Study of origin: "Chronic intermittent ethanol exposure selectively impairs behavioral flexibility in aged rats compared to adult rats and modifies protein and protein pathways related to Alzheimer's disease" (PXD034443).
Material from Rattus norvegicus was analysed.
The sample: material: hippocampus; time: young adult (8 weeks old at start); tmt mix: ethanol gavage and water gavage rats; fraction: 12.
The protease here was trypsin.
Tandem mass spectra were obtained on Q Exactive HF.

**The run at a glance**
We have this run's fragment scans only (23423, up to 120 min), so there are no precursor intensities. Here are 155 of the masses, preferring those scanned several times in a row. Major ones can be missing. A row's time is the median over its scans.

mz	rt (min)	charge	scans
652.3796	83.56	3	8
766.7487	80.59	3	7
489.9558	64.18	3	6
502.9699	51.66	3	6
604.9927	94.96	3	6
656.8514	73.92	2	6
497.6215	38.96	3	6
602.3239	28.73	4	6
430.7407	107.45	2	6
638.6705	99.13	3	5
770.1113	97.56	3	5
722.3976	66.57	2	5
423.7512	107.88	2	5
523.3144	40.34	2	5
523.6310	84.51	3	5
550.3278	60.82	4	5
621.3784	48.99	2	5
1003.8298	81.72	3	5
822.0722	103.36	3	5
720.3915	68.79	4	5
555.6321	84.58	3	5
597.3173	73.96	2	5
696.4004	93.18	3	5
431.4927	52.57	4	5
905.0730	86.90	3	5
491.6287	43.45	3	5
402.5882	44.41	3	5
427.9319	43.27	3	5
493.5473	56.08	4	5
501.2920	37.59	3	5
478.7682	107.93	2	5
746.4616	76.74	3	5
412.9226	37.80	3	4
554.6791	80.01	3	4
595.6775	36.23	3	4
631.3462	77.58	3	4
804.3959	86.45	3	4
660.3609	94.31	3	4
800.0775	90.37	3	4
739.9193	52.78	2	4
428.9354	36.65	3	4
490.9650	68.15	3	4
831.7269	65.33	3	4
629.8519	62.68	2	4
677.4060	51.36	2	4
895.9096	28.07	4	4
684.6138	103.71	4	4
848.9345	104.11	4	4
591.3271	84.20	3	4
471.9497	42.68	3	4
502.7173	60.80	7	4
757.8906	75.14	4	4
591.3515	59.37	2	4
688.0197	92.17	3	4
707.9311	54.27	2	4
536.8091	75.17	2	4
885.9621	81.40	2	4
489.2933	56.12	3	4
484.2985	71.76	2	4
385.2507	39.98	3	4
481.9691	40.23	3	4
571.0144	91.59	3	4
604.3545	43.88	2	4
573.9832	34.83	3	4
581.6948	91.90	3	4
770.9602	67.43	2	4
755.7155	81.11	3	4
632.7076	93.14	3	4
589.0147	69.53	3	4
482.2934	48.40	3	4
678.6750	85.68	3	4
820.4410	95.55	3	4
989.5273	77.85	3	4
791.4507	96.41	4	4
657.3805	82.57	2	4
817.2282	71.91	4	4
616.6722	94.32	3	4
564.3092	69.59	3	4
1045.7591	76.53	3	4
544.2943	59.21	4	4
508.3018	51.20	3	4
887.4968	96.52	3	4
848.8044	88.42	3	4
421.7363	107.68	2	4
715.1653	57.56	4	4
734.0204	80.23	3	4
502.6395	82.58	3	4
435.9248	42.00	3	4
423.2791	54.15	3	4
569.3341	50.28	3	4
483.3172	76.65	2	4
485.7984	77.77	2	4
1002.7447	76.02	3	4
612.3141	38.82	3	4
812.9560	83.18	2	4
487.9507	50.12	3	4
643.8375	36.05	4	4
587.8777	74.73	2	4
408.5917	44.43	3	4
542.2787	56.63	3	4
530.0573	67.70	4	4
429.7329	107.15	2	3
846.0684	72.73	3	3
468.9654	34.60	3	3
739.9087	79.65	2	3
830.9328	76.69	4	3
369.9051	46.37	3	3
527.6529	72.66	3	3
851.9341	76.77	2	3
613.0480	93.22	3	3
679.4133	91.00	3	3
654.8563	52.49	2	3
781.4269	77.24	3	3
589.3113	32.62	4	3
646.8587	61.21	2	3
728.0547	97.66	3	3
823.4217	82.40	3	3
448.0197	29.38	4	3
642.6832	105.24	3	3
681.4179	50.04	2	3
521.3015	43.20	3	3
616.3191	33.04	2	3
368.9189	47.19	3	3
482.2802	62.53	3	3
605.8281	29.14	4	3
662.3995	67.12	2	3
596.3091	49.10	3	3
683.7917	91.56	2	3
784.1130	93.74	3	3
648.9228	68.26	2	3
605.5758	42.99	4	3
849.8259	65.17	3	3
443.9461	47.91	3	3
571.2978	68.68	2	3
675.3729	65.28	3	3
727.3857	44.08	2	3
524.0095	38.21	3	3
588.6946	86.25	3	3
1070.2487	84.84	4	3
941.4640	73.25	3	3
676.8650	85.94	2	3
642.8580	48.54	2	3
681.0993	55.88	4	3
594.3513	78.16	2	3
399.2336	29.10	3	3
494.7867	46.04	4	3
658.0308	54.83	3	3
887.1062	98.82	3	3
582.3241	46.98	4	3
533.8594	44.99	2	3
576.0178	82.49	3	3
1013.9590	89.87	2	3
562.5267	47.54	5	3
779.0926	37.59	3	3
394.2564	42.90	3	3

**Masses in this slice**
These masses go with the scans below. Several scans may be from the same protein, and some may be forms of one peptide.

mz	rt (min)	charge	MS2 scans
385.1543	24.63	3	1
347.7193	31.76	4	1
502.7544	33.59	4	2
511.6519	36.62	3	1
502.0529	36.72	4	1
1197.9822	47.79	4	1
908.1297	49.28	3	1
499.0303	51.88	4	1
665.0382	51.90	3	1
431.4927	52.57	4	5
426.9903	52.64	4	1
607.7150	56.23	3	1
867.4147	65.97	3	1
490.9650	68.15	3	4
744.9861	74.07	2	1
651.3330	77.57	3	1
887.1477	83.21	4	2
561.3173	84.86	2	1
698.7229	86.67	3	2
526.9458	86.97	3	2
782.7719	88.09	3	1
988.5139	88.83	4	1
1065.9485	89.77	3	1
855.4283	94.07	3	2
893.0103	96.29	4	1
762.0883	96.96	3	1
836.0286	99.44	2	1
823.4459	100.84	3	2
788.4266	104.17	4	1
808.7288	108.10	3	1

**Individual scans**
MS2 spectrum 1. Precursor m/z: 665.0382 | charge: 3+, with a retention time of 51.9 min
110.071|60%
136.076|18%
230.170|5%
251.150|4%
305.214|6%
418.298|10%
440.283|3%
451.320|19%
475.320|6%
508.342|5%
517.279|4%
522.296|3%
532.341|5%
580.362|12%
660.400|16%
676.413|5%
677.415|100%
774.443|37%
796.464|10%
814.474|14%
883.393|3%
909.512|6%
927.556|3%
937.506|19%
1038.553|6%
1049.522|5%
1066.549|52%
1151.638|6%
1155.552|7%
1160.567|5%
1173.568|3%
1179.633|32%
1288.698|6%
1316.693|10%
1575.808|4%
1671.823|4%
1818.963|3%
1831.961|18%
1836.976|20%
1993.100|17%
Assignments: 451.320 y1, 580.362 y2, 677.415 y3, 814.474 y4, 927.556 y5, 1575.808 y11, 418.298 b1, 475.320 b2, 532.341 b3, 660.400 b4, 774.443 b5, 937.506 b6, 1066.549 b7, 1179.633 b8, 1316.693 b9, 796.464 y4-H2O, 1049.522 b7-NH3, 909.512 a6, 1038.553 a7, 1151.638 a8, 1288.698 a9, 1993.100 precursor, 251.150 internal LH, 110.071 imm(H), 136.076 imm(Y), 305.214 cleaved tag
First choice: [TMTpro]-LGGQNYELHPEK[TMTpro] 0.99
From: Cathepsin D (Ctsd, P24268)

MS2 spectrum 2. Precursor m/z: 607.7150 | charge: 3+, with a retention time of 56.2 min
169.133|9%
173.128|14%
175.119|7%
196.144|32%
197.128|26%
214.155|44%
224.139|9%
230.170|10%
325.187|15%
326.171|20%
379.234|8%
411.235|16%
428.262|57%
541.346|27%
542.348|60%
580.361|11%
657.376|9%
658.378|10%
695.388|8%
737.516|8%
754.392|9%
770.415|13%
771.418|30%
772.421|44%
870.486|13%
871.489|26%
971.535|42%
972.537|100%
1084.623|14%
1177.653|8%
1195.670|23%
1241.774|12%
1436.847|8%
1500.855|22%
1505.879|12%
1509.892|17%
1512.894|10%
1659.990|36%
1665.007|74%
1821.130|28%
Assignments: 580.361 y2, 695.388 y3, 971.535 y5, 1084.623 y6, 737.516 b1, 1241.774 b5, 1821.130 precursor
First choice: [TMTpro]-K[TMTpro]IYLDEK[TMTpro] 0.90
From: SPARC-like protein 1 (Sparcl1, P24054)

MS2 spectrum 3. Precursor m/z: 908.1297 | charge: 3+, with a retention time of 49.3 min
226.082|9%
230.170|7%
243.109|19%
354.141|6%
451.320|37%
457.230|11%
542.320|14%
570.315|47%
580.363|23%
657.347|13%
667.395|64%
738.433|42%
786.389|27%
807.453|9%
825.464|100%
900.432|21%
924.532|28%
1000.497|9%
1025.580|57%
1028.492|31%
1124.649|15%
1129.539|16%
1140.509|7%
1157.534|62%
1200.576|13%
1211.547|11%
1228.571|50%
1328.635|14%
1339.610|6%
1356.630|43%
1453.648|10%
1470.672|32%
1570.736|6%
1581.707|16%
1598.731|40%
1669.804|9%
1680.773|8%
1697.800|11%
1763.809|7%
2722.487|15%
Assignments: 451.320 y1, 580.363 y2, 667.395 y3, 738.433 y4, 825.464 y5, 924.532 y6, 1025.580 y7, 1124.649 y8, 457.230 b3, 570.315 b4, 657.347 b5, 786.389 b6, 900.432 b7, 1028.492 b8, 1157.534 b9, 1228.571 b10, 1356.630 b11, 1470.672 b12, 1598.731 b13, 1697.800 b14, 807.453 y5-H2O, 1140.509 b9-NH3, 1211.547 b10-NH3, 1339.610 b11-NH3, 1453.648 b12-NH3, 1581.707 b13-NH3, 1680.773 b14-NH3, 542.320 a4, 1000.497 a8, 1129.539 a9, 1200.576 a10, 1328.635 a11, 1570.736 a13, 1669.804 a14, 243.109 internal NQ
First choice: RNWISENQEAQNQVTVSASEK[TMTpro] 0.99
From: PEX5-related protein (Pex5l, Q925N3)

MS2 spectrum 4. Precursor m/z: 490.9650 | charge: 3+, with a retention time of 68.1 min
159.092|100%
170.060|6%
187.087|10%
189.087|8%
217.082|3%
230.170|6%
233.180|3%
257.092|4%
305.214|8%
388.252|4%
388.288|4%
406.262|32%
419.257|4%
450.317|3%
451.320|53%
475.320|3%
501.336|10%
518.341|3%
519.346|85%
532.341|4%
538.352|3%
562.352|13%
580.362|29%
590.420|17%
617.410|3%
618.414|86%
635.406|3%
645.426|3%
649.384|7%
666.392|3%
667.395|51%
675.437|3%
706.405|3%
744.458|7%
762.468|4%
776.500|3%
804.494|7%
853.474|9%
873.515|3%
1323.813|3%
Assignments: 451.320 y1, 580.362 y2, 667.395 y3, 853.474 y4, 406.262 b1, 519.346 b2, 618.414 b3, 804.494 b4, 562.352 y2-H2O, 649.384 y3-H2O, 501.336 b2-H2O, 873.515 b5-H2O, 590.420 a3, 776.500 a4, 189.087 internal SE-CO, 217.082 internal SE, 159.092 imm(W), 305.214 cleaved tag
First choice: [TMTpro]-TLVWSEK[TMTpro] 0.99
From: Leukotriene A-4 hydrolase (Lta4h, P30349)

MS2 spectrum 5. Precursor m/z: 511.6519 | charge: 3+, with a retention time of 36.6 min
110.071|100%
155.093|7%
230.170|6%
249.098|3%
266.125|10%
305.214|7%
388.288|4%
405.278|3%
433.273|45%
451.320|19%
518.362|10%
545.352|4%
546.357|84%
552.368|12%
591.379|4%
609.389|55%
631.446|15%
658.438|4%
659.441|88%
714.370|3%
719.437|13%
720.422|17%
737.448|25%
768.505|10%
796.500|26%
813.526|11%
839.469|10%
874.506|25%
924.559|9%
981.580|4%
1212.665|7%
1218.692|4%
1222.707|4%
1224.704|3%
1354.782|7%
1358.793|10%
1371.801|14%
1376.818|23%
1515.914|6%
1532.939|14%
Assignments: 451.320 y1, 552.368 y2, 609.389 y3, 737.448 y4, 874.506 y5, 433.273 b1, 546.357 b2, 659.441 b3, 796.500 b4, 924.559 b5, 981.580 b6, 591.379 y3-H2O, 719.437 y4-H2O, 720.422 y4-NH3, 405.278 a1, 518.362 a2, 631.446 a3, 768.505 a4, 1532.939 precursor, 266.125 internal HQ, 110.071 imm(H), 305.214 cleaved tag
First choice: [TMTpro]-QLIHQGTK[TMTpro] 0.99
From: Glucose-6-phosphate isomerase (Gpi, Q6P6V0)

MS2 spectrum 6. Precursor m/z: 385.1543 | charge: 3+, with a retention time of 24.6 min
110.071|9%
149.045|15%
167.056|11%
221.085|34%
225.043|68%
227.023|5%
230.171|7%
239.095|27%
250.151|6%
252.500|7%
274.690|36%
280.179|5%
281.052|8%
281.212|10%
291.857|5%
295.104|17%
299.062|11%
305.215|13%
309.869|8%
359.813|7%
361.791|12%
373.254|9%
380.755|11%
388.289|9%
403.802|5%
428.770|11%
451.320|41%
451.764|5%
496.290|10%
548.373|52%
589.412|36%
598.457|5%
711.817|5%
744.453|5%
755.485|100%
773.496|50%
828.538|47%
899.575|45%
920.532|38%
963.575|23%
Assignments: no ion series assigned
First choice: no confident match

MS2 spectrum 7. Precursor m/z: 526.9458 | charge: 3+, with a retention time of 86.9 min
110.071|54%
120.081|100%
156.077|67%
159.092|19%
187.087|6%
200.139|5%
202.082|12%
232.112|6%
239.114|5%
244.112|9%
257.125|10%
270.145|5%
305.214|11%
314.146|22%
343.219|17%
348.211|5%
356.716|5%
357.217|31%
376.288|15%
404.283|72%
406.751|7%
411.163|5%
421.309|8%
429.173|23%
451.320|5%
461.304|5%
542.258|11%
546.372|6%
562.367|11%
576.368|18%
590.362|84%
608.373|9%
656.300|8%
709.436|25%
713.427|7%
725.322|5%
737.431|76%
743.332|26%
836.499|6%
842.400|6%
Assignments: 156.077 y1, 257.125 y2, 314.146 y3, 429.173 y4, 542.258 y5, 656.300 y6, 743.332 y7, 842.400 y8, 404.283 b1, 590.362 b2, 737.431 b3, 836.499 b4, 239.114 y2-H2O, 411.163 y4-H2O, 725.322 y7-H2O, 376.288 a1, 562.367 a2, 709.436 a3, 202.082 internal SN, 110.071 imm(H), 120.081 imm(F), 159.092 imm(W), 305.214 cleaved tag
First choice: [TMTpro]-VWFVSNIDGTH 0.99
From: Glucose-6-phosphate isomerase (Gpi, Q6P6V0)

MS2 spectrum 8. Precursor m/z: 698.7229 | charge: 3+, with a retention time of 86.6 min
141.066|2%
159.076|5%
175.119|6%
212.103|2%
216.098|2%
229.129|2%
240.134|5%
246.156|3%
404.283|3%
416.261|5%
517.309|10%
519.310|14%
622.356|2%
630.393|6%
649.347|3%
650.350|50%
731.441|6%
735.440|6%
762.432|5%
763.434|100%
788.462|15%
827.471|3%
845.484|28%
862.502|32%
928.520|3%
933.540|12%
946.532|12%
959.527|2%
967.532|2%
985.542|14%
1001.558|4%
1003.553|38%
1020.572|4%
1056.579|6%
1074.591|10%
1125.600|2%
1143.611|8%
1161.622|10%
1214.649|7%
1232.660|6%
Assignments: 175.119 y1, 246.156 y2, 416.261 y4, 517.309 y5, 630.393 y6, 731.441 y7, 788.462 y8, 845.484 y9, 946.532 y10, 1003.553 y11, 1074.591 y12, 1161.622 y13, 1232.660 y14, 404.283 b1, 519.310 b2, 650.350 b3, 763.434 b4, 862.502 b5, 933.540 b6, 1020.572 b7, 229.129 y2-NH3, 827.471 y9-H2O, 928.520 y10-H2O, 985.542 y11-H2O, 1056.579 y12-H2O, 1143.611 y13-H2O, 1214.649 y14-H2O, 622.356 a3, 735.440 a4, 141.066 internal AS-H2O, 159.076 internal AS, 216.098 internal SAG
First choice: [TMTpro]-VDMLVASAGTGGTITGIAR 0.99
From: Cystathionine beta-synthase (Cbs, P32232)

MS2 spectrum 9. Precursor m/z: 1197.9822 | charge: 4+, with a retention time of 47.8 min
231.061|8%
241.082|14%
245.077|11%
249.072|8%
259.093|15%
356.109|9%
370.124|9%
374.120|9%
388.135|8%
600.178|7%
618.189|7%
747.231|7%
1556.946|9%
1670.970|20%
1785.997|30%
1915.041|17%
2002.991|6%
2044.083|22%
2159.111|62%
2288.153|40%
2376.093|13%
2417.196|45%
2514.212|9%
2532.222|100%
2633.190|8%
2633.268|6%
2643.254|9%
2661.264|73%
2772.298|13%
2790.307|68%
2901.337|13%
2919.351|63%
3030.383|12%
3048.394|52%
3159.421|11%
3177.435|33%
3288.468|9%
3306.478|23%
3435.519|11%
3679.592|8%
Assignments: 1556.946 b5, 1785.997 b7, 1915.041 b8, 2044.083 b9, 2159.111 b10, 2288.153 b11, 2417.196 b12, 2532.222 b13, 2661.264 b14, 2790.307 b15, 2919.351 b16, 3048.394 b17, 3177.435 b18, 3306.478 b19, 3435.519 b20, 3679.592 b22, 245.077 y2-H2O, 2514.212 b13-H2O, 2643.254 b14-H2O, 2772.298 b15-H2O, 2901.337 b16-H2O, 3030.383 b17-H2O, 3159.421 b18-H2O, 3288.468 b19-H2O, 2633.268 a14, 231.061 internal DD, 241.082 internal EE-H2O, 259.093 internal EE, 356.109 internal EED-H2O, 370.124 internal EEE-H2O, 374.120 internal EED, 388.135 internal EEE
First choice: [TMTpro]-K[TMTpro]K[TMTpro]EEEDNEEDEEDEEEEEEEEDEDEEDDDDE 0.95
From: a variant or close relative of High mobility group protein B1 (Hmgb1, P63159)

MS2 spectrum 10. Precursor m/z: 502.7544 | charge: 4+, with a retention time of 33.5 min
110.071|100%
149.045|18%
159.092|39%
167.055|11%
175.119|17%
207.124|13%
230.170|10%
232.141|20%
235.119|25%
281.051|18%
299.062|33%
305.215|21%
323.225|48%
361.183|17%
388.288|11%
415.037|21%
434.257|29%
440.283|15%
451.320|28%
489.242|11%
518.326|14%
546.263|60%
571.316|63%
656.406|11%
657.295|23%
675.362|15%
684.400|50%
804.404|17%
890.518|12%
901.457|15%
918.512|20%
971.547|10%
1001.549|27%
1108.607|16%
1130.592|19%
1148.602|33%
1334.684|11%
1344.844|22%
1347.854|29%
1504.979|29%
Assignments: 175.119 y1, 232.141 y2, 361.183 y3, 489.242 y4, 546.263 y5, 434.257 b1, 571.316 b2, 684.400 b3, 918.512 b5, 1148.602 b7, 1334.684 b8, 657.295 y6-NH3, 1001.549 b6-H2O, 1130.592 b7-H2O, 656.406 a3, 890.518 a5, 207.124 internal PH-CO, 235.119 internal PH, 110.071 imm(H), 159.092 imm(W), 305.215 cleaved tag
First choice: [TMTpro]-EHLPHTEWQGQEGR 0.99
From: SPARC-like protein 1 (Sparcl1, P24054)

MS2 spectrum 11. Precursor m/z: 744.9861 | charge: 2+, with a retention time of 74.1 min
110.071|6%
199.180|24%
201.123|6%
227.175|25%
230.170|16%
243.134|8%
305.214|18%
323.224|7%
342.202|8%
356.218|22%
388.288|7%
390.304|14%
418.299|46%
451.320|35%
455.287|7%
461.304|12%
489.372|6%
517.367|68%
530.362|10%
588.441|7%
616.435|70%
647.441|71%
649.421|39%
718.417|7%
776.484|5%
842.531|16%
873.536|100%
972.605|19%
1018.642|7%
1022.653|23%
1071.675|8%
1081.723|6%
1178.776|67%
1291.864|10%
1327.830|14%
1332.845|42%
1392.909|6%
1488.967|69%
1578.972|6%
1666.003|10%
Assignments: 451.320 y1, 647.441 y3, 776.484 y4, 873.536 y5, 972.605 y6, 1071.675 y7, 418.299 b1, 517.367 b2, 616.435 b3, 842.531 b5, 390.304 a1, 489.372 a2, 588.441 a3, 1488.967 precursor, 305.214 cleaved tag
First choice: [TMTpro]-LVVPEPVK[TMTpro] 0.99
From: N-terminal EF-hand calcium-binding protein 2 (Necab2, F1LQY6)

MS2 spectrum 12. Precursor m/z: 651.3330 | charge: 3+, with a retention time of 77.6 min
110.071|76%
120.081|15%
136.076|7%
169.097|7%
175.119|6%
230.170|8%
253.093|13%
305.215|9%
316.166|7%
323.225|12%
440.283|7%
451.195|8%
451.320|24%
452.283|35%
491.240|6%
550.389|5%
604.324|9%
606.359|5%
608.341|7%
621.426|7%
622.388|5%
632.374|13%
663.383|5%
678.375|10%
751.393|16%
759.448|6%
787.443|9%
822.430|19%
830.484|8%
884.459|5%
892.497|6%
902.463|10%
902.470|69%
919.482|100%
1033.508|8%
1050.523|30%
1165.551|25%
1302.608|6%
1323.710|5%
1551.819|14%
Assignments: 175.119 y1, 491.240 y4, 604.324 y5, 751.393 y6, 822.430 y7, 919.482 y8, 1050.523 y9, 1165.551 y10, 1302.608 y11, 452.283 b1, 787.443 b4, 902.470 b5, 1033.508 b6, 902.463 y8-NH3, 632.374 b3-H2O, 884.459 b5-H2O, 622.388 a3, 759.448 a4, 169.097 internal PA, 253.093 internal HD, 316.166 internal PAF, 451.195 internal PTHD, 110.071 imm(H), 120.081 imm(F), 305.215 cleaved tag
First choice: [TMTpro]-FPTHDMPAFIQMGR 0.99
From: Pantothenate kinase 2 (Pank2, F1LT70)

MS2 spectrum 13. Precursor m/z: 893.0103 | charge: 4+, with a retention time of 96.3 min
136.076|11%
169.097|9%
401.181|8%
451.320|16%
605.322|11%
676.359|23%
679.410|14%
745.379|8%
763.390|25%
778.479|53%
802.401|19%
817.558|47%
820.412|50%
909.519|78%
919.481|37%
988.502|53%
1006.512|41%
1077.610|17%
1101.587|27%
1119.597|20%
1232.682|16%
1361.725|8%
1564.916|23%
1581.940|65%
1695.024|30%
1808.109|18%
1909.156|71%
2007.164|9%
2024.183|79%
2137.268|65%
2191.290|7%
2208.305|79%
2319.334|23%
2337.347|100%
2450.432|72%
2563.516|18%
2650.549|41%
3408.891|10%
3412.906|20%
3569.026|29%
Assignments: 817.558 y4, 1581.940 y11, 1695.024 y12, 1808.109 y13, 1909.156 y14, 2024.183 y15, 2137.268 y16, 2208.305 y17, 2337.347 y18, 2450.432 y19, 2563.516 y20, 2650.549 y21, 605.322 b3, 676.359 b4, 763.390 b5, 820.412 b6, 919.481 b7, 1006.512 b8, 1119.597 b9, 1232.682 b10, 1361.725 b11, 1564.916 y11-NH3, 2007.164 y15-NH3, 2191.290 y17-NH3, 2319.334 y18-H2O, 745.379 b5-H2O, 802.401 b6-H2O, 988.502 b8-H2O, 1101.587 b9-H2O, 3569.026 precursor
First choice: [TMTpro]-EGNASGVSLLEALDTILPPTRPTDK[TMTpro]PLR 0.99
From: Elongation factor 1-alpha 2 (Eef1a2, P62632)

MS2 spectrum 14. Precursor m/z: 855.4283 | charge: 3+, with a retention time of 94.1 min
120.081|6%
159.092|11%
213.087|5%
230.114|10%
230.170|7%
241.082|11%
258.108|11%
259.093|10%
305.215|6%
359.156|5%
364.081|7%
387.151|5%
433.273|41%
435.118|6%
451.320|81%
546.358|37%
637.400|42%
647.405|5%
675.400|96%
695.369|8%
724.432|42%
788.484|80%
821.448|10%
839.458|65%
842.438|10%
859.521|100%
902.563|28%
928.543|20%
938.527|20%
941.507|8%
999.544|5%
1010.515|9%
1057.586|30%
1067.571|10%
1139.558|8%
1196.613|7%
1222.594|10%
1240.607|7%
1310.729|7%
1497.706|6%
Assignments: 451.320 y1, 637.400 y2, 724.432 y3, 839.458 y4, 938.527 y5, 1067.571 y6, 1196.613 y7, 433.273 b1, 546.358 b2, 675.400 b3, 788.484 b4, 859.521 b5, 1010.515 b6, 1139.558 b7, 1240.607 b8, 1497.706 b10, 821.448 y4-H2O, 1222.594 b8-H2O, 647.405 a3, 230.114 internal TQ, 241.082 internal EE-H2O, 258.108 internal QE, 259.093 internal EE, 359.156 internal ETQ, 387.151 internal QEE, 159.092 imm(W), 305.215 cleaved tag
First choice: [TMTpro]-QLELAC[Trioxidation]ETQEEVDSWK[TMTpro] 0.90
From: Dynamin-1 (Dnm1, P21575)

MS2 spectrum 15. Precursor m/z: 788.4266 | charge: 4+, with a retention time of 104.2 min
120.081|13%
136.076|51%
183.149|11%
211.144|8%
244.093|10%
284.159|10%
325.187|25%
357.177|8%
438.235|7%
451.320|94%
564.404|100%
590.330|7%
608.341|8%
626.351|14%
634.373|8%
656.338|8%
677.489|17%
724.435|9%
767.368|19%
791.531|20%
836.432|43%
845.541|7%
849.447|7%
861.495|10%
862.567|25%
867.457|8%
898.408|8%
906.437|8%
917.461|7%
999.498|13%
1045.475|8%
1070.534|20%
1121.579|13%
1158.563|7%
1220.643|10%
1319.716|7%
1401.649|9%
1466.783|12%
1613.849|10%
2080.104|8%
Assignments: 451.320 y1, 564.404 y2, 677.489 y3, 791.531 y4, 862.567 y5, 626.351 b6, 867.457 b9, 845.541 y5-NH3, 1466.783 y24-H2O²⁺, 284.159 b3-H2O, 608.341 b6-H2O, 849.447 b9-H2O, 183.149 internal PL-CO, 211.144 internal PL, 244.093 internal QD, 325.187 internal PLN, 357.177 internal IQD, 438.235 internal PGSPV, 120.081 imm(F), 136.076 imm(Y)
First choice: ISTPLNPGSPVSNQMFIQDYVANLLK[TMTpro] 0.90
From: Exportin-1 (Xpo1, Q80U96)

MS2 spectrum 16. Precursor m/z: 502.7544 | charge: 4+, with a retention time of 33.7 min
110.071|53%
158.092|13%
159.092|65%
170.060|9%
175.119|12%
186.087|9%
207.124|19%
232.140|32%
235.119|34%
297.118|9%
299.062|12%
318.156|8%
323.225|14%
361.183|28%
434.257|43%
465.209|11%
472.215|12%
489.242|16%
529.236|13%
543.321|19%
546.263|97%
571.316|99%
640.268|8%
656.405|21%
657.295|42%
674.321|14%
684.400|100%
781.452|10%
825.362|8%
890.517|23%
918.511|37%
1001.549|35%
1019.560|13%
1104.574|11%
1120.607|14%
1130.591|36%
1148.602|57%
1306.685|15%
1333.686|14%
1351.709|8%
Same precursor as scan 10 and at about the same time. Shared peaks include that scan's b3, b5, b7, y1, y2, y3, y4 and y5.
Assignments: 175.119 y1, 232.140 y2, 361.183 y3, 489.242 y4, 546.263 y5, 674.321 y6, 434.257 b1, 571.316 b2, 684.400 b3, 781.452 b4, 918.511 b5, 1019.560 b6, 1148.602 b7, 158.092 y1-NH3, 472.215 y4-NH3, 529.236 y5-NH3, 657.295 y6-NH3, 1001.549 b6-H2O, 1130.591 b7-H2O, 543.321 a2, 656.405 a3, 890.517 a5, 1120.607 a7, 186.087 internal QG, 207.124 internal PH-CO, 235.119 internal PH, 465.209 internal PHTE, 110.071 imm(H), 159.092 imm(W)
First choice: [TMTpro]-EHLPHTEWQGQEGR 0.99
From: SPARC-like protein 1 (Sparcl1, P24054)

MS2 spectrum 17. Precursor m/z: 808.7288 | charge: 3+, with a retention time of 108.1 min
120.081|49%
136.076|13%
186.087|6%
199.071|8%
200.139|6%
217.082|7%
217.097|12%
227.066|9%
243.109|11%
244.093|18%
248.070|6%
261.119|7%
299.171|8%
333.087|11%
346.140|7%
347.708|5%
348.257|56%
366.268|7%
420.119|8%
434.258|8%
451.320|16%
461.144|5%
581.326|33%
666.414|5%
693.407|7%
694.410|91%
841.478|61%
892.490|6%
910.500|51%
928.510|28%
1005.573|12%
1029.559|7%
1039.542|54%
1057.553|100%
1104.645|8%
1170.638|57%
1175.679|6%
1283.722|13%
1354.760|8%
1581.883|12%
Assignments: 261.119 y2, 434.258 b1, 581.326 b2, 694.410 b3, 841.478 b4, 928.510 b5, 1057.553 b6, 1170.638 b7, 1283.722 b8, 1354.760 b9, 1581.883 b11, 243.109 y2-H2O, 244.093 y2-NH3, 910.500 b5-H2O, 1039.542 b6-H2O, 666.414 a3, 1029.559 a6, 186.087 internal AN, 199.071 internal SE-H2O, 217.082 internal SE, 248.070 internal SC[Carbamidomethyl], 299.171 internal LAN, 333.087 internal C[Carbamidomethyl]GD, 420.119 internal SC[Carbamidomethyl]GD, 461.144 internal C[Carbamidomethyl]GDQ, 120.081 imm(F), 136.076 imm(Y)
First choice: [TMTpro]-EFIFSELLANLYSC[Carbamidomethyl]GDQN 0.99
From: Dynamin-1 (Dnm1, P21575)

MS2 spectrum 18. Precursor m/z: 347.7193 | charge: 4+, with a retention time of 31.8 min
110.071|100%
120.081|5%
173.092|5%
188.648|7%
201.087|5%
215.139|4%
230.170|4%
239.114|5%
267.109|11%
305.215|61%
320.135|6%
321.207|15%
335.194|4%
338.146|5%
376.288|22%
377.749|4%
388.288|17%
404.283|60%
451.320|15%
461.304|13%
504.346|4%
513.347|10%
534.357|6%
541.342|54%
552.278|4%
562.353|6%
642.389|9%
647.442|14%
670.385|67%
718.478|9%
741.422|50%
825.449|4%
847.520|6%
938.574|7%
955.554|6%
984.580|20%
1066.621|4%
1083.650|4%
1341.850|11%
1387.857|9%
Assignments: 451.320 y1, 647.442 y3, 718.478 y4, 847.520 y5, 984.580 y6, 404.283 b1, 541.342 b2, 670.385 b3, 741.422 b4, 376.288 a1, 513.347 a2, 642.389 a3, 1387.857 precursor, 173.092 internal EA-CO, 201.087 internal EA, 239.114 internal HE-CO, 267.109 internal HE, 320.135 internal HEA-H2O, 338.146 internal HEA, 110.071 imm(H), 305.215 cleaved tag
First choice: [TMTpro]-VHEAVPK[TMTpro] 0.99
From: Titin (Ttn, A0A8I5ZUN3)

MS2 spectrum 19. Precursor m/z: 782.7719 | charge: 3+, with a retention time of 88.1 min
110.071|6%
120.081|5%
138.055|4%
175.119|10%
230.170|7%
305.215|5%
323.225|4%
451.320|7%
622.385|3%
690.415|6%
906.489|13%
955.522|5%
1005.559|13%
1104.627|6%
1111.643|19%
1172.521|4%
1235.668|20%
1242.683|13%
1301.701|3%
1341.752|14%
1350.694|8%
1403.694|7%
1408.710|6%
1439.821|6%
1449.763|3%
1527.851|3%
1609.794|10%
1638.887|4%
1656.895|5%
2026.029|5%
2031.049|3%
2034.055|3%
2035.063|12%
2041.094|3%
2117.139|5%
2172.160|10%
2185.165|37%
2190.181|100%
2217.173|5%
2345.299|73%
Assignments: 175.119 y1, 690.415 y6, 906.489 y8, 1005.559 y9, 1104.627 y10, 1235.668 y11, 1350.694 y12, 1449.763 y13, 1609.794 y14, 1111.643 b4, 1242.683 b5, 1341.752 b6, 1527.851 b8, 1656.895 b9, 1638.887 b9-H2O, 2041.094 b13-H2O, 305.215 cleaved tag
First choice: [TMTpro]-K[TMTpro]C[Carbamidomethyl]VDMVVSELTSTIR 0.99
From: Dynamin-1 (Dnm1, P21575)

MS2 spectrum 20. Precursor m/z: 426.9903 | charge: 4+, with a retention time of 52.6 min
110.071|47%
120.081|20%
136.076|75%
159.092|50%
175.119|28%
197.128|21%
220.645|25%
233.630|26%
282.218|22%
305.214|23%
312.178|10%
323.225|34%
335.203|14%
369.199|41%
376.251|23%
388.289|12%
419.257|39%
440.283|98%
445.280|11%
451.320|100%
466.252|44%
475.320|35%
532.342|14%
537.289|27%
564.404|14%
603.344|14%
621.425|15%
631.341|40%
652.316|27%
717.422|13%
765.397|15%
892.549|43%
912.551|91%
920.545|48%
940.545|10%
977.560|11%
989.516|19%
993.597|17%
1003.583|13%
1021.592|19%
Assignments: 175.119 y1, 312.178 y2, 369.199 y3, 466.252 y4, 233.630 y4²⁺, 537.289 y5, 652.316 y6, 765.397 y7, 631.341 b2, 940.545 b5, 440.283 a1, 603.344 a2, 912.551 a5, 197.128 internal IT[Dehydrated], 110.071 imm(H), 136.076 imm(Y), 305.214 cleaved tag
First choice: [TMTpro]-YYIT[Dehydrated]IIDAPGHR 0.85; alternatively another sequence or form 0.15
From: Elongation factor 1-alpha 2 (Eef1a2, P62632)

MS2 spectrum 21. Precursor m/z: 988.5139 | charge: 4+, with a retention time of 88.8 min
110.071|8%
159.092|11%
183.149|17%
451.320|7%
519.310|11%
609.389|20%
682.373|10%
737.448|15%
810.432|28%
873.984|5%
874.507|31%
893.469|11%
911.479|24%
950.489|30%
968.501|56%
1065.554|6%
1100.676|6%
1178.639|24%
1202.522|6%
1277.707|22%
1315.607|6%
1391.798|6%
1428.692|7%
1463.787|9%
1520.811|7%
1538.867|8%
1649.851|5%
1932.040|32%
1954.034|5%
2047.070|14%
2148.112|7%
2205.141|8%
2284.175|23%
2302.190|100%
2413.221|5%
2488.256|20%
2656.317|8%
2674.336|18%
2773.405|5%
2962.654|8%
Compared with scan 5, this peptide measures about 2418.09 Da heavier. Shared peaks include scan 5's y1, y3, y4 and y5.
Assignments: 451.320 y1, 609.389 y3, 737.448 y4, 874.507 y5, 1100.676 y7, 1391.798 y9, 1538.867 y10, 873.984 y12²⁺, 1932.040 y14, 2047.070 y15, 2148.112 y16, 2205.141 y17, 2302.190 y18, 2488.256 y20, 2674.336 y21, 2773.405 y22, 519.310 b2, 682.373 b3, 810.432 b4, 911.479 b5, 968.501 b6, 1065.554 b7, 1178.639 b8, 1277.707 b9, 1463.787 b10, 1520.811 b11, 1649.851 b12, 2284.175 y18-H2O, 2656.317 y21-H2O, 893.469 b5-H2O, 950.489 b6-H2O, 110.071 imm(H), 159.092 imm(W)
First choice: [TMTpro]-VDYQTGPIVWGEPGTN[Deamidated]GQHAFYQLIHQGTK[TMTpro] 0.95
From: Glucose-6-phosphate isomerase (Gpi, Q6P6V0)

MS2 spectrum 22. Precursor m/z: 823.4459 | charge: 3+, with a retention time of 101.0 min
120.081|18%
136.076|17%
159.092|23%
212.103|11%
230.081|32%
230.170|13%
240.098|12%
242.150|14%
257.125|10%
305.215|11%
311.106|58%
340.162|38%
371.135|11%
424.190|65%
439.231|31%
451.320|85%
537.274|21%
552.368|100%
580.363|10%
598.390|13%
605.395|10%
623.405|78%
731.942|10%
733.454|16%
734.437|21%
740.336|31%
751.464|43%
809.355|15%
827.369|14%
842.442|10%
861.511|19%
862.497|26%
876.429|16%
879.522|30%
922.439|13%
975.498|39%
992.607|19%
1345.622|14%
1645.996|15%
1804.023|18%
Assignments: 451.320 y1, 552.368 y2, 623.405 y3, 751.464 y4, 879.522 y5, 992.607 y6, 311.106 b2, 424.190 b3, 537.274 b4, 876.429 b7, 975.498 b8, 605.395 y3-H2O, 733.454 y4-H2O, 734.437 y4-NH3, 861.511 y5-H2O, 862.497 y5-NH3, 1345.622 b11-H2O, 212.103 internal PN, 242.150 internal IQ, 257.125 internal QQ, 340.162 internal PNQ, 439.231 internal PNQV, 740.336 internal PNQVWD, 136.076 imm(Y), 159.092 imm(W), 305.215 cleaved tag
First choice: YM[Oxidation]LLPNQVWDSIIQQATK[TMTpro] 0.99
From: Exportin-1 (Xpo1, Q80U96)

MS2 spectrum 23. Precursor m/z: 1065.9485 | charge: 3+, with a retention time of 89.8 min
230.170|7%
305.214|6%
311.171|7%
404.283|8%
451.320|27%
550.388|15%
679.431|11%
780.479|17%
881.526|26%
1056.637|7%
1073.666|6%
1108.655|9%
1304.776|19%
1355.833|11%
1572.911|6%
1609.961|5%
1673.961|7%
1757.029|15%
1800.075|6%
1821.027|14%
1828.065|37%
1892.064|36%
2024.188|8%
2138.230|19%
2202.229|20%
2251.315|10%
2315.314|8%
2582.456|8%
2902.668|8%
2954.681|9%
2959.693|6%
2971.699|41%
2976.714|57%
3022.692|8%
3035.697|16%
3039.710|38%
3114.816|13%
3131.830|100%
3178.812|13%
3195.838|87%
Assignments: 451.320 y1, 550.388 y2, 679.431 y3, 780.479 y4, 881.526 y5, 1108.655 y7, 1304.776 y9, 404.283 b1, 1073.666 b7, 1572.911 b12, 1673.961 b13, 1821.027 b14, 1892.064 b15, 2202.229 b18, 2315.314 b19, 1056.637 b7-NH3, 1609.961 b13-CH4SO, 1757.029 b14-CH4SO, 1828.065 b15-CH4SO, 2024.188 b17-CH4SO, 2138.230 b18-CH4SO, 2251.315 b19-CH4SO, 2582.456 b22-CH4SO, 3195.838 precursor, 311.171 internal PVN, 305.214 cleaved tag
First choice: [TMTpro]-VETGILRPGM[Oxidation]VVTFAPVNITTEVK[TMTpro] 0.98
From: Elongation factor 1-alpha 2 (Eef1a2, P62632)

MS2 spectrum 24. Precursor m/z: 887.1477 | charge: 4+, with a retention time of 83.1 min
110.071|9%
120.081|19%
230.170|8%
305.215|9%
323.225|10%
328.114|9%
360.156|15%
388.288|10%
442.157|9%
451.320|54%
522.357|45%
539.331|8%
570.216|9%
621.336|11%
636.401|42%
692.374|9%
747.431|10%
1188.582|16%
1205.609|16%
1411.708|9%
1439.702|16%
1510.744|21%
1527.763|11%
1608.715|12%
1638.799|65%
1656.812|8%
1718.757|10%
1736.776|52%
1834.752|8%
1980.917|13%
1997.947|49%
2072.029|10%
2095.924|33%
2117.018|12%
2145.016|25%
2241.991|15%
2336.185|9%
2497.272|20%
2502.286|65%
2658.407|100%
Assignments: no ion series assigned
First choice: no reliable match

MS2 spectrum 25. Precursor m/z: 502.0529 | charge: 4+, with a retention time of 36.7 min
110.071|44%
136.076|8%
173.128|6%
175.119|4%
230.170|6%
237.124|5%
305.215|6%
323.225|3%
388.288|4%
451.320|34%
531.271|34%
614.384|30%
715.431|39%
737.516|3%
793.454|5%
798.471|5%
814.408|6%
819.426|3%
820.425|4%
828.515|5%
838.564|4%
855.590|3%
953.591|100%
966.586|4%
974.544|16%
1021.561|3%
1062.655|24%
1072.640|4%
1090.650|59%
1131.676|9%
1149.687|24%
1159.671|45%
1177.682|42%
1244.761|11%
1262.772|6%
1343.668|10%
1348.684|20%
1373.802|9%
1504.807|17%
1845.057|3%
Assignments: 451.320 y1, 614.384 y2, 715.431 y3, 828.515 y4, 737.516 b1, 838.564 b2, 953.591 b3, 1090.650 b4, 1177.682 b5, 1072.640 b4-H2O, 1159.671 b5-H2O, 1373.802 b7-H2O, 1062.655 a4, 1149.687 a5, 110.071 imm(H), 136.076 imm(Y), 305.215 cleaved tag
First choice: [TMTpro]-K[TMTpro]TDHSITYK[TMTpro] 0.99
From: Neuropilin (Nrp2, A0A8I6AH16)

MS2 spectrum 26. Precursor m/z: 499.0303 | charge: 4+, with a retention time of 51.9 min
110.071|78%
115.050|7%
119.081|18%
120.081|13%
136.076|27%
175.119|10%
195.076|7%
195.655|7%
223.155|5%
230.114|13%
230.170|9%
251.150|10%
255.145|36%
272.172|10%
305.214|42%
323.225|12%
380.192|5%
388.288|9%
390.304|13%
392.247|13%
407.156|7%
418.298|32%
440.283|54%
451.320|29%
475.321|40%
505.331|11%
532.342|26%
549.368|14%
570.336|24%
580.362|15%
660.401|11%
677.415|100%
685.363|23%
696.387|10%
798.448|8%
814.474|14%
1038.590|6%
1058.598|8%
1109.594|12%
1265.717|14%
Same neutral mass as scan 1, in a different charge state and at about the same time. The peaks in common include that scan's b1, b2, b3, b4, y1, y2, y3 and y4.
Assignments: 451.320 y1, 580.362 y2, 677.415 y3, 814.474 y4, 418.298 b1, 475.321 b2, 532.342 b3, 660.401 b4, 1038.590 y6-H2O, 390.304 a1, 115.050 internal GG, 223.155 internal LH-CO, 251.150 internal LH, 380.192 internal ELH, 407.156 internal NYE, 110.071 imm(H), 136.076 imm(Y), 305.214 cleaved tag
First choice: [TMTpro]-LGGQNYELHPEK[TMTpro] 0.99
From: Cathepsin D (Ctsd, P24268)

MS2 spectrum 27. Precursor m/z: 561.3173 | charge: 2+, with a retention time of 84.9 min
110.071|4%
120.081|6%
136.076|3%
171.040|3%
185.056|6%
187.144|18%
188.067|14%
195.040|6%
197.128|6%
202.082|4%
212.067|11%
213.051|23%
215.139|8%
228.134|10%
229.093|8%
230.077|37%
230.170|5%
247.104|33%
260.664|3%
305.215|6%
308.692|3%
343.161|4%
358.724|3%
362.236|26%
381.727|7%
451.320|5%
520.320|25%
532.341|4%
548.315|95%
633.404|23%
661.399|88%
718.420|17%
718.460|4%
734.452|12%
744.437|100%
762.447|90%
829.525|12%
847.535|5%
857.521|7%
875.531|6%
Assignments: 247.104 y2, 362.236 b1, 548.315 b2, 661.399 b3, 762.447 b4, 875.531 b5, 229.093 y2-H2O, 230.077 y2-NH3, 343.161 y3-NH3, 744.437 b4-H2O, 857.521 b5-H2O, 520.320 a2, 633.404 a3, 734.452 a4, 847.535 a5, 187.144 internal LT-CO, 197.128 internal LT-H2O, 215.139 internal LT, 228.134 internal IN, 305.215 cleaved tag
First choice: [TMTpro]-GWLTINN 0.98
From: Dynamin-1 (Dnm1, P21575) (or a close relative)

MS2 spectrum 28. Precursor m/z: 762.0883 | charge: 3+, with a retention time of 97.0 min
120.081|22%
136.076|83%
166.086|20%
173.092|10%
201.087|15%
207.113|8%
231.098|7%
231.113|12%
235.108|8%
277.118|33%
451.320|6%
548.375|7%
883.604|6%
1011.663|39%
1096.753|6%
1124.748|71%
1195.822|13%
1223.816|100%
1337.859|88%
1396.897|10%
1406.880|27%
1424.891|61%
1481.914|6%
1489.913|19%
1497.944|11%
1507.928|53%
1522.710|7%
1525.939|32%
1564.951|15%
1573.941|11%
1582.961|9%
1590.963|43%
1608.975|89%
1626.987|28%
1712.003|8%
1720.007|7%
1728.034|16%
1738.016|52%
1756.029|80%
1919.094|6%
Assignments: 166.086 y1, 883.604 b5, 1011.663 b6, 1124.748 b7, 1223.816 b8, 1337.859 b9, 1424.891 b10, 1525.939 b11, 1626.987 b12, 1756.029 b13, 1919.094 b14, 277.118 y2-H2O, 1406.880 b10-H2O, 1507.928 b11-H2O, 1608.975 b12-H2O, 1738.016 b13-H2O, 1096.753 a7, 1195.822 a8, 1396.897 a10, 1497.944 a11, 1728.034 a13, 173.092 internal AE-CO, 201.087 internal AE, 207.113 internal YA-CO, 231.098 internal TE, 235.108 internal YA, 120.081 imm(F), 136.076 imm(Y)
First choice: [TMTpro]-RPLVLQLVNSTTEYAEF 0.99
From: Dynamin-1 (Dnm1, P21575)

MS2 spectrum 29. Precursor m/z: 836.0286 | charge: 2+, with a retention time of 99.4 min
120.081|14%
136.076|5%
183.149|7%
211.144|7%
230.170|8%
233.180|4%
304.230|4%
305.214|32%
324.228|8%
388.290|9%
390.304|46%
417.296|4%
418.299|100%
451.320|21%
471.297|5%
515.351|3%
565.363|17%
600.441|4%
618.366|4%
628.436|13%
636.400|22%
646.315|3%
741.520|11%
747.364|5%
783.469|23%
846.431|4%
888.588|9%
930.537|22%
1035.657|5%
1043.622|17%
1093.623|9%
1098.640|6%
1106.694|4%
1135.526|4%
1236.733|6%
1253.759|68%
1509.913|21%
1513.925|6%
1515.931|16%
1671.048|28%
Assignments: 451.320 y1, 565.363 y2, 636.400 y3, 783.469 y4, 930.537 y5, 1043.622 y6, 1253.759 y8, 418.299 b1, 515.351 b2, 628.436 b3, 741.520 b4, 888.588 b5, 1035.657 b6, 1106.694 b7, 1236.733 y8-NH3, 390.304 a1, 600.441 a3, 1671.048 precursor, 183.149 internal PI-CO, 211.144 internal PI, 324.228 internal PIL, 471.297 internal PILF, 618.366 internal PILFF, 120.081 imm(F), 305.214 cleaved tag
First choice: [TMTpro]-IPILFFANK[TMTpro] 0.99
From: ADP-ribosylation factor-like protein 6 (Arl6, A0ABK0LT77)

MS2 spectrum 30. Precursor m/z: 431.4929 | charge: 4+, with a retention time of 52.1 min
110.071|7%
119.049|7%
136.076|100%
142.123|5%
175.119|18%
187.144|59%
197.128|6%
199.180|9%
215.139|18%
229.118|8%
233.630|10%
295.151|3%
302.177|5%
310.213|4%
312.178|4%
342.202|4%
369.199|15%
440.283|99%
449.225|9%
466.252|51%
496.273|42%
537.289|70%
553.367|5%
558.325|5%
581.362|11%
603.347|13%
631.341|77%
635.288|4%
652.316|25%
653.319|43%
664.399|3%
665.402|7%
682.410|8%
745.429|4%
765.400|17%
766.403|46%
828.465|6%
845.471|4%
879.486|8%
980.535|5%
Against scan 20, the neutral mass is about 18.01 Da heavier. The peaks in common include that scan's y1, y2, y3, y4, y4²⁺, y5, y6 and y7.
Assignments: 175.119 y1, 312.178 y2, 369.199 y3, 466.252 y4, 233.630 y4²⁺, 537.289 y5, 652.316 y6, 765.400 y7, 631.341 b2, 845.471 b4, 295.151 y2-NH3, 449.225 y4-NH3, 635.288 y6-NH3, 440.283 a1, 603.347 a2, 187.144 internal IT-CO, 197.128 internal IT-H2O, 215.139 internal IT, 229.118 internal ID, 342.202 internal IID, 110.071 imm(H), 136.076 imm(Y)
First choice: [TMTpro]-YYITIIDAPGHR 0.99
From: Elongation factor 1-alpha 2 (Eef1a2, P62632)

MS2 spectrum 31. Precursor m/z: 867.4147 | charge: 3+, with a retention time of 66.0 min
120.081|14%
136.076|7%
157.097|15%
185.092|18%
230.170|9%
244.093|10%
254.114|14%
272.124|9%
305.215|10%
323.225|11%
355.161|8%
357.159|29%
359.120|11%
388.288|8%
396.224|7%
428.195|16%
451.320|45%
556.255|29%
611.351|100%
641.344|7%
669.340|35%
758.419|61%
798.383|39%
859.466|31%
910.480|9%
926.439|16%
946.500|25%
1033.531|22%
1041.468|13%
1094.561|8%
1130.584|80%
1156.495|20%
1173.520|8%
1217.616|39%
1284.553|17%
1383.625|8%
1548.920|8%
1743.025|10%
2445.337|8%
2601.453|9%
Assignments: 451.320 y1, 611.351 y2, 758.419 y3, 859.466 y4, 946.500 y5, 1033.531 y6, 1130.584 y7, 1217.616 y8, 357.159 b3, 428.195 b4, 556.255 b5, 669.340 b6, 798.383 b7, 926.439 b8, 1041.468 b9, 1156.495 b10, 1284.553 b11, 1383.625 b12, 641.344 a6, 157.097 internal SP-CO, 185.092 internal SP, 244.093 internal QD, 254.114 internal SPS-H2O, 272.124 internal SPS, 359.120 internal QDD, 396.224 internal PVAQ, 120.081 imm(F), 305.215 cleaved tag
First choice: C[Carbamidomethyl]PVAQLEQDDQVSPSSTFC[Carbamidomethyl]K[TMTpro] 0.99
From: Beta-arrestin-2 (Arrb2, P29067)

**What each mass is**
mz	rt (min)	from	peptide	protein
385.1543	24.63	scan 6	not assigned	-
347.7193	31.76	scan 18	[TMTpro]-VHEAVPK[TMTpro]	Ttn
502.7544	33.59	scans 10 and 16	[TMTpro]-EHLPHTEWQGQEGR	Sparcl1
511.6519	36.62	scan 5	[TMTpro]-QLIHQGTK[TMTpro]	Gpi
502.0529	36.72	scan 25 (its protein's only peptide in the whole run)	[TMTpro]-K[TMTpro]TDHSITYK[TMTpro]	Nrp2 (rests on one peptide)
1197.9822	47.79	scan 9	[TMTpro]-K[TMTpro]K[TMTpro]EEEDNEEDEEDEEEEEEEEDEDEEDDDDE	a variant or close relative of Hmgb1
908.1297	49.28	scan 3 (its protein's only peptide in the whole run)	RNWISENQEAQNQVTVSASEK[TMTpro]	Pex5l (rests on one peptide)
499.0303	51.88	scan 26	[TMTpro]-LGGQNYELHPEK[TMTpro]	Ctsd
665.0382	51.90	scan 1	[TMTpro]-LGGQNYELHPEK[TMTpro]	Ctsd
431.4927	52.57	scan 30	[TMTpro]-YYITIIDAPGHR	Eef1a2
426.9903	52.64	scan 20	[TMTpro]-YYIT[Dehydrated]IIDAPGHR	Eef1a2
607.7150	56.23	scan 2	[TMTpro]-K[TMTpro]IYLDEK[TMTpro]	Sparcl1
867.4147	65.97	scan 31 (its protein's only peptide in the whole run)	C[Carbamidomethyl]PVAQLEQDDQVSPSSTFC[Carbamidomethyl]K[TMTpro]	Arrb2 (rests on one peptide)
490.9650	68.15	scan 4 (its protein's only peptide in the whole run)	[TMTpro]-TLVWSEK[TMTpro]	Lta4h (rests on one peptide)
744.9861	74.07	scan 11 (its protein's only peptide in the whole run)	[TMTpro]-LVVPEPVK[TMTpro]	Necab2 (rests on one peptide)
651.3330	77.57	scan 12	[TMTpro]-FPTHDMPAFIQMGR	Pank2
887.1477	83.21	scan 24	not assigned	-
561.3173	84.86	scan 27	[TMTpro]-GWLTINN	Dnm1 (or a close relative)
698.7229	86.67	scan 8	[TMTpro]-VDMLVASAGTGGTITGIAR	Cbs
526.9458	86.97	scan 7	[TMTpro]-VWFVSNIDGTH	Gpi
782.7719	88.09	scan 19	[TMTpro]-K[TMTpro]C[Carbamidomethyl]VDMVVSELTSTIR	Dnm1
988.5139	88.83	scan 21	[TMTpro]-VDYQTGPIVWGEPGTN[Deamidated]GQHAFYQLIHQGTK[TMTpro]	Gpi
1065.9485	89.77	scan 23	[TMTpro]-VETGILRPGM[Oxidation]VVTFAPVNITTEVK[TMTpro]	Eef1a2
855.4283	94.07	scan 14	[TMTpro]-QLELAC[Trioxidation]ETQEEVDSWK[TMTpro]	Dnm1
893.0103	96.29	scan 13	[TMTpro]-EGNASGVSLLEALDTILPPTRPTDK[TMTpro]PLR	Eef1a2
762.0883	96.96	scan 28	[TMTpro]-RPLVLQLVNSTTEYAEF	Dnm1
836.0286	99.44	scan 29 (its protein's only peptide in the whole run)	[TMTpro]-IPILFFANK[TMTpro]	Arl6 (rests on one peptide)
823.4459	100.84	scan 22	YM[Oxidation]LLPNQVWDSIIQQATK[TMTpro]	Xpo1
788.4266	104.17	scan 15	ISTPLNPGSPVSNQMFIQDYVANLLK[TMTpro]	Xpo1
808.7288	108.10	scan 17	[TMTpro]-EFIFSELLANLYSC[Carbamidomethyl]GDQN	Dnm1

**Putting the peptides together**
- Scans 2, 10 and 16: 2 peptides of SPARC-like protein 1 (Sparcl1, P24054). These scans cover residues 272-285 and 529-535 of its 634 residues.
- Scans 5, 7 and 21: 3 peptides of Glucose-6-phosphate isomerase (Gpi, Q6P6V0). These scans cover residues 181-191 and 371-400 of its 558 residues.
- Scans 13, 20, 23 and 30: 3 peptides of Elongation factor 1-alpha 2 (Eef1a2, P62632). These scans cover residues 85-96, 220-247 and 267-290 of its 463 residues.
- Scans 14, 17, 19, 27 and 28: 5 peptides of Dynamin-1 (Dnm1, P21575). These scans cover residues 67-83, 426-440, 524-530, 602-617 and 695-712 of its 864 residues. 1 of the peptides could also come from a close relative.
- Scans 15 and 22: 2 peptides of Exportin-1 (Xpo1, Q80U96). These scans cover residues 657-674 and 958-983 of its 1071 residues.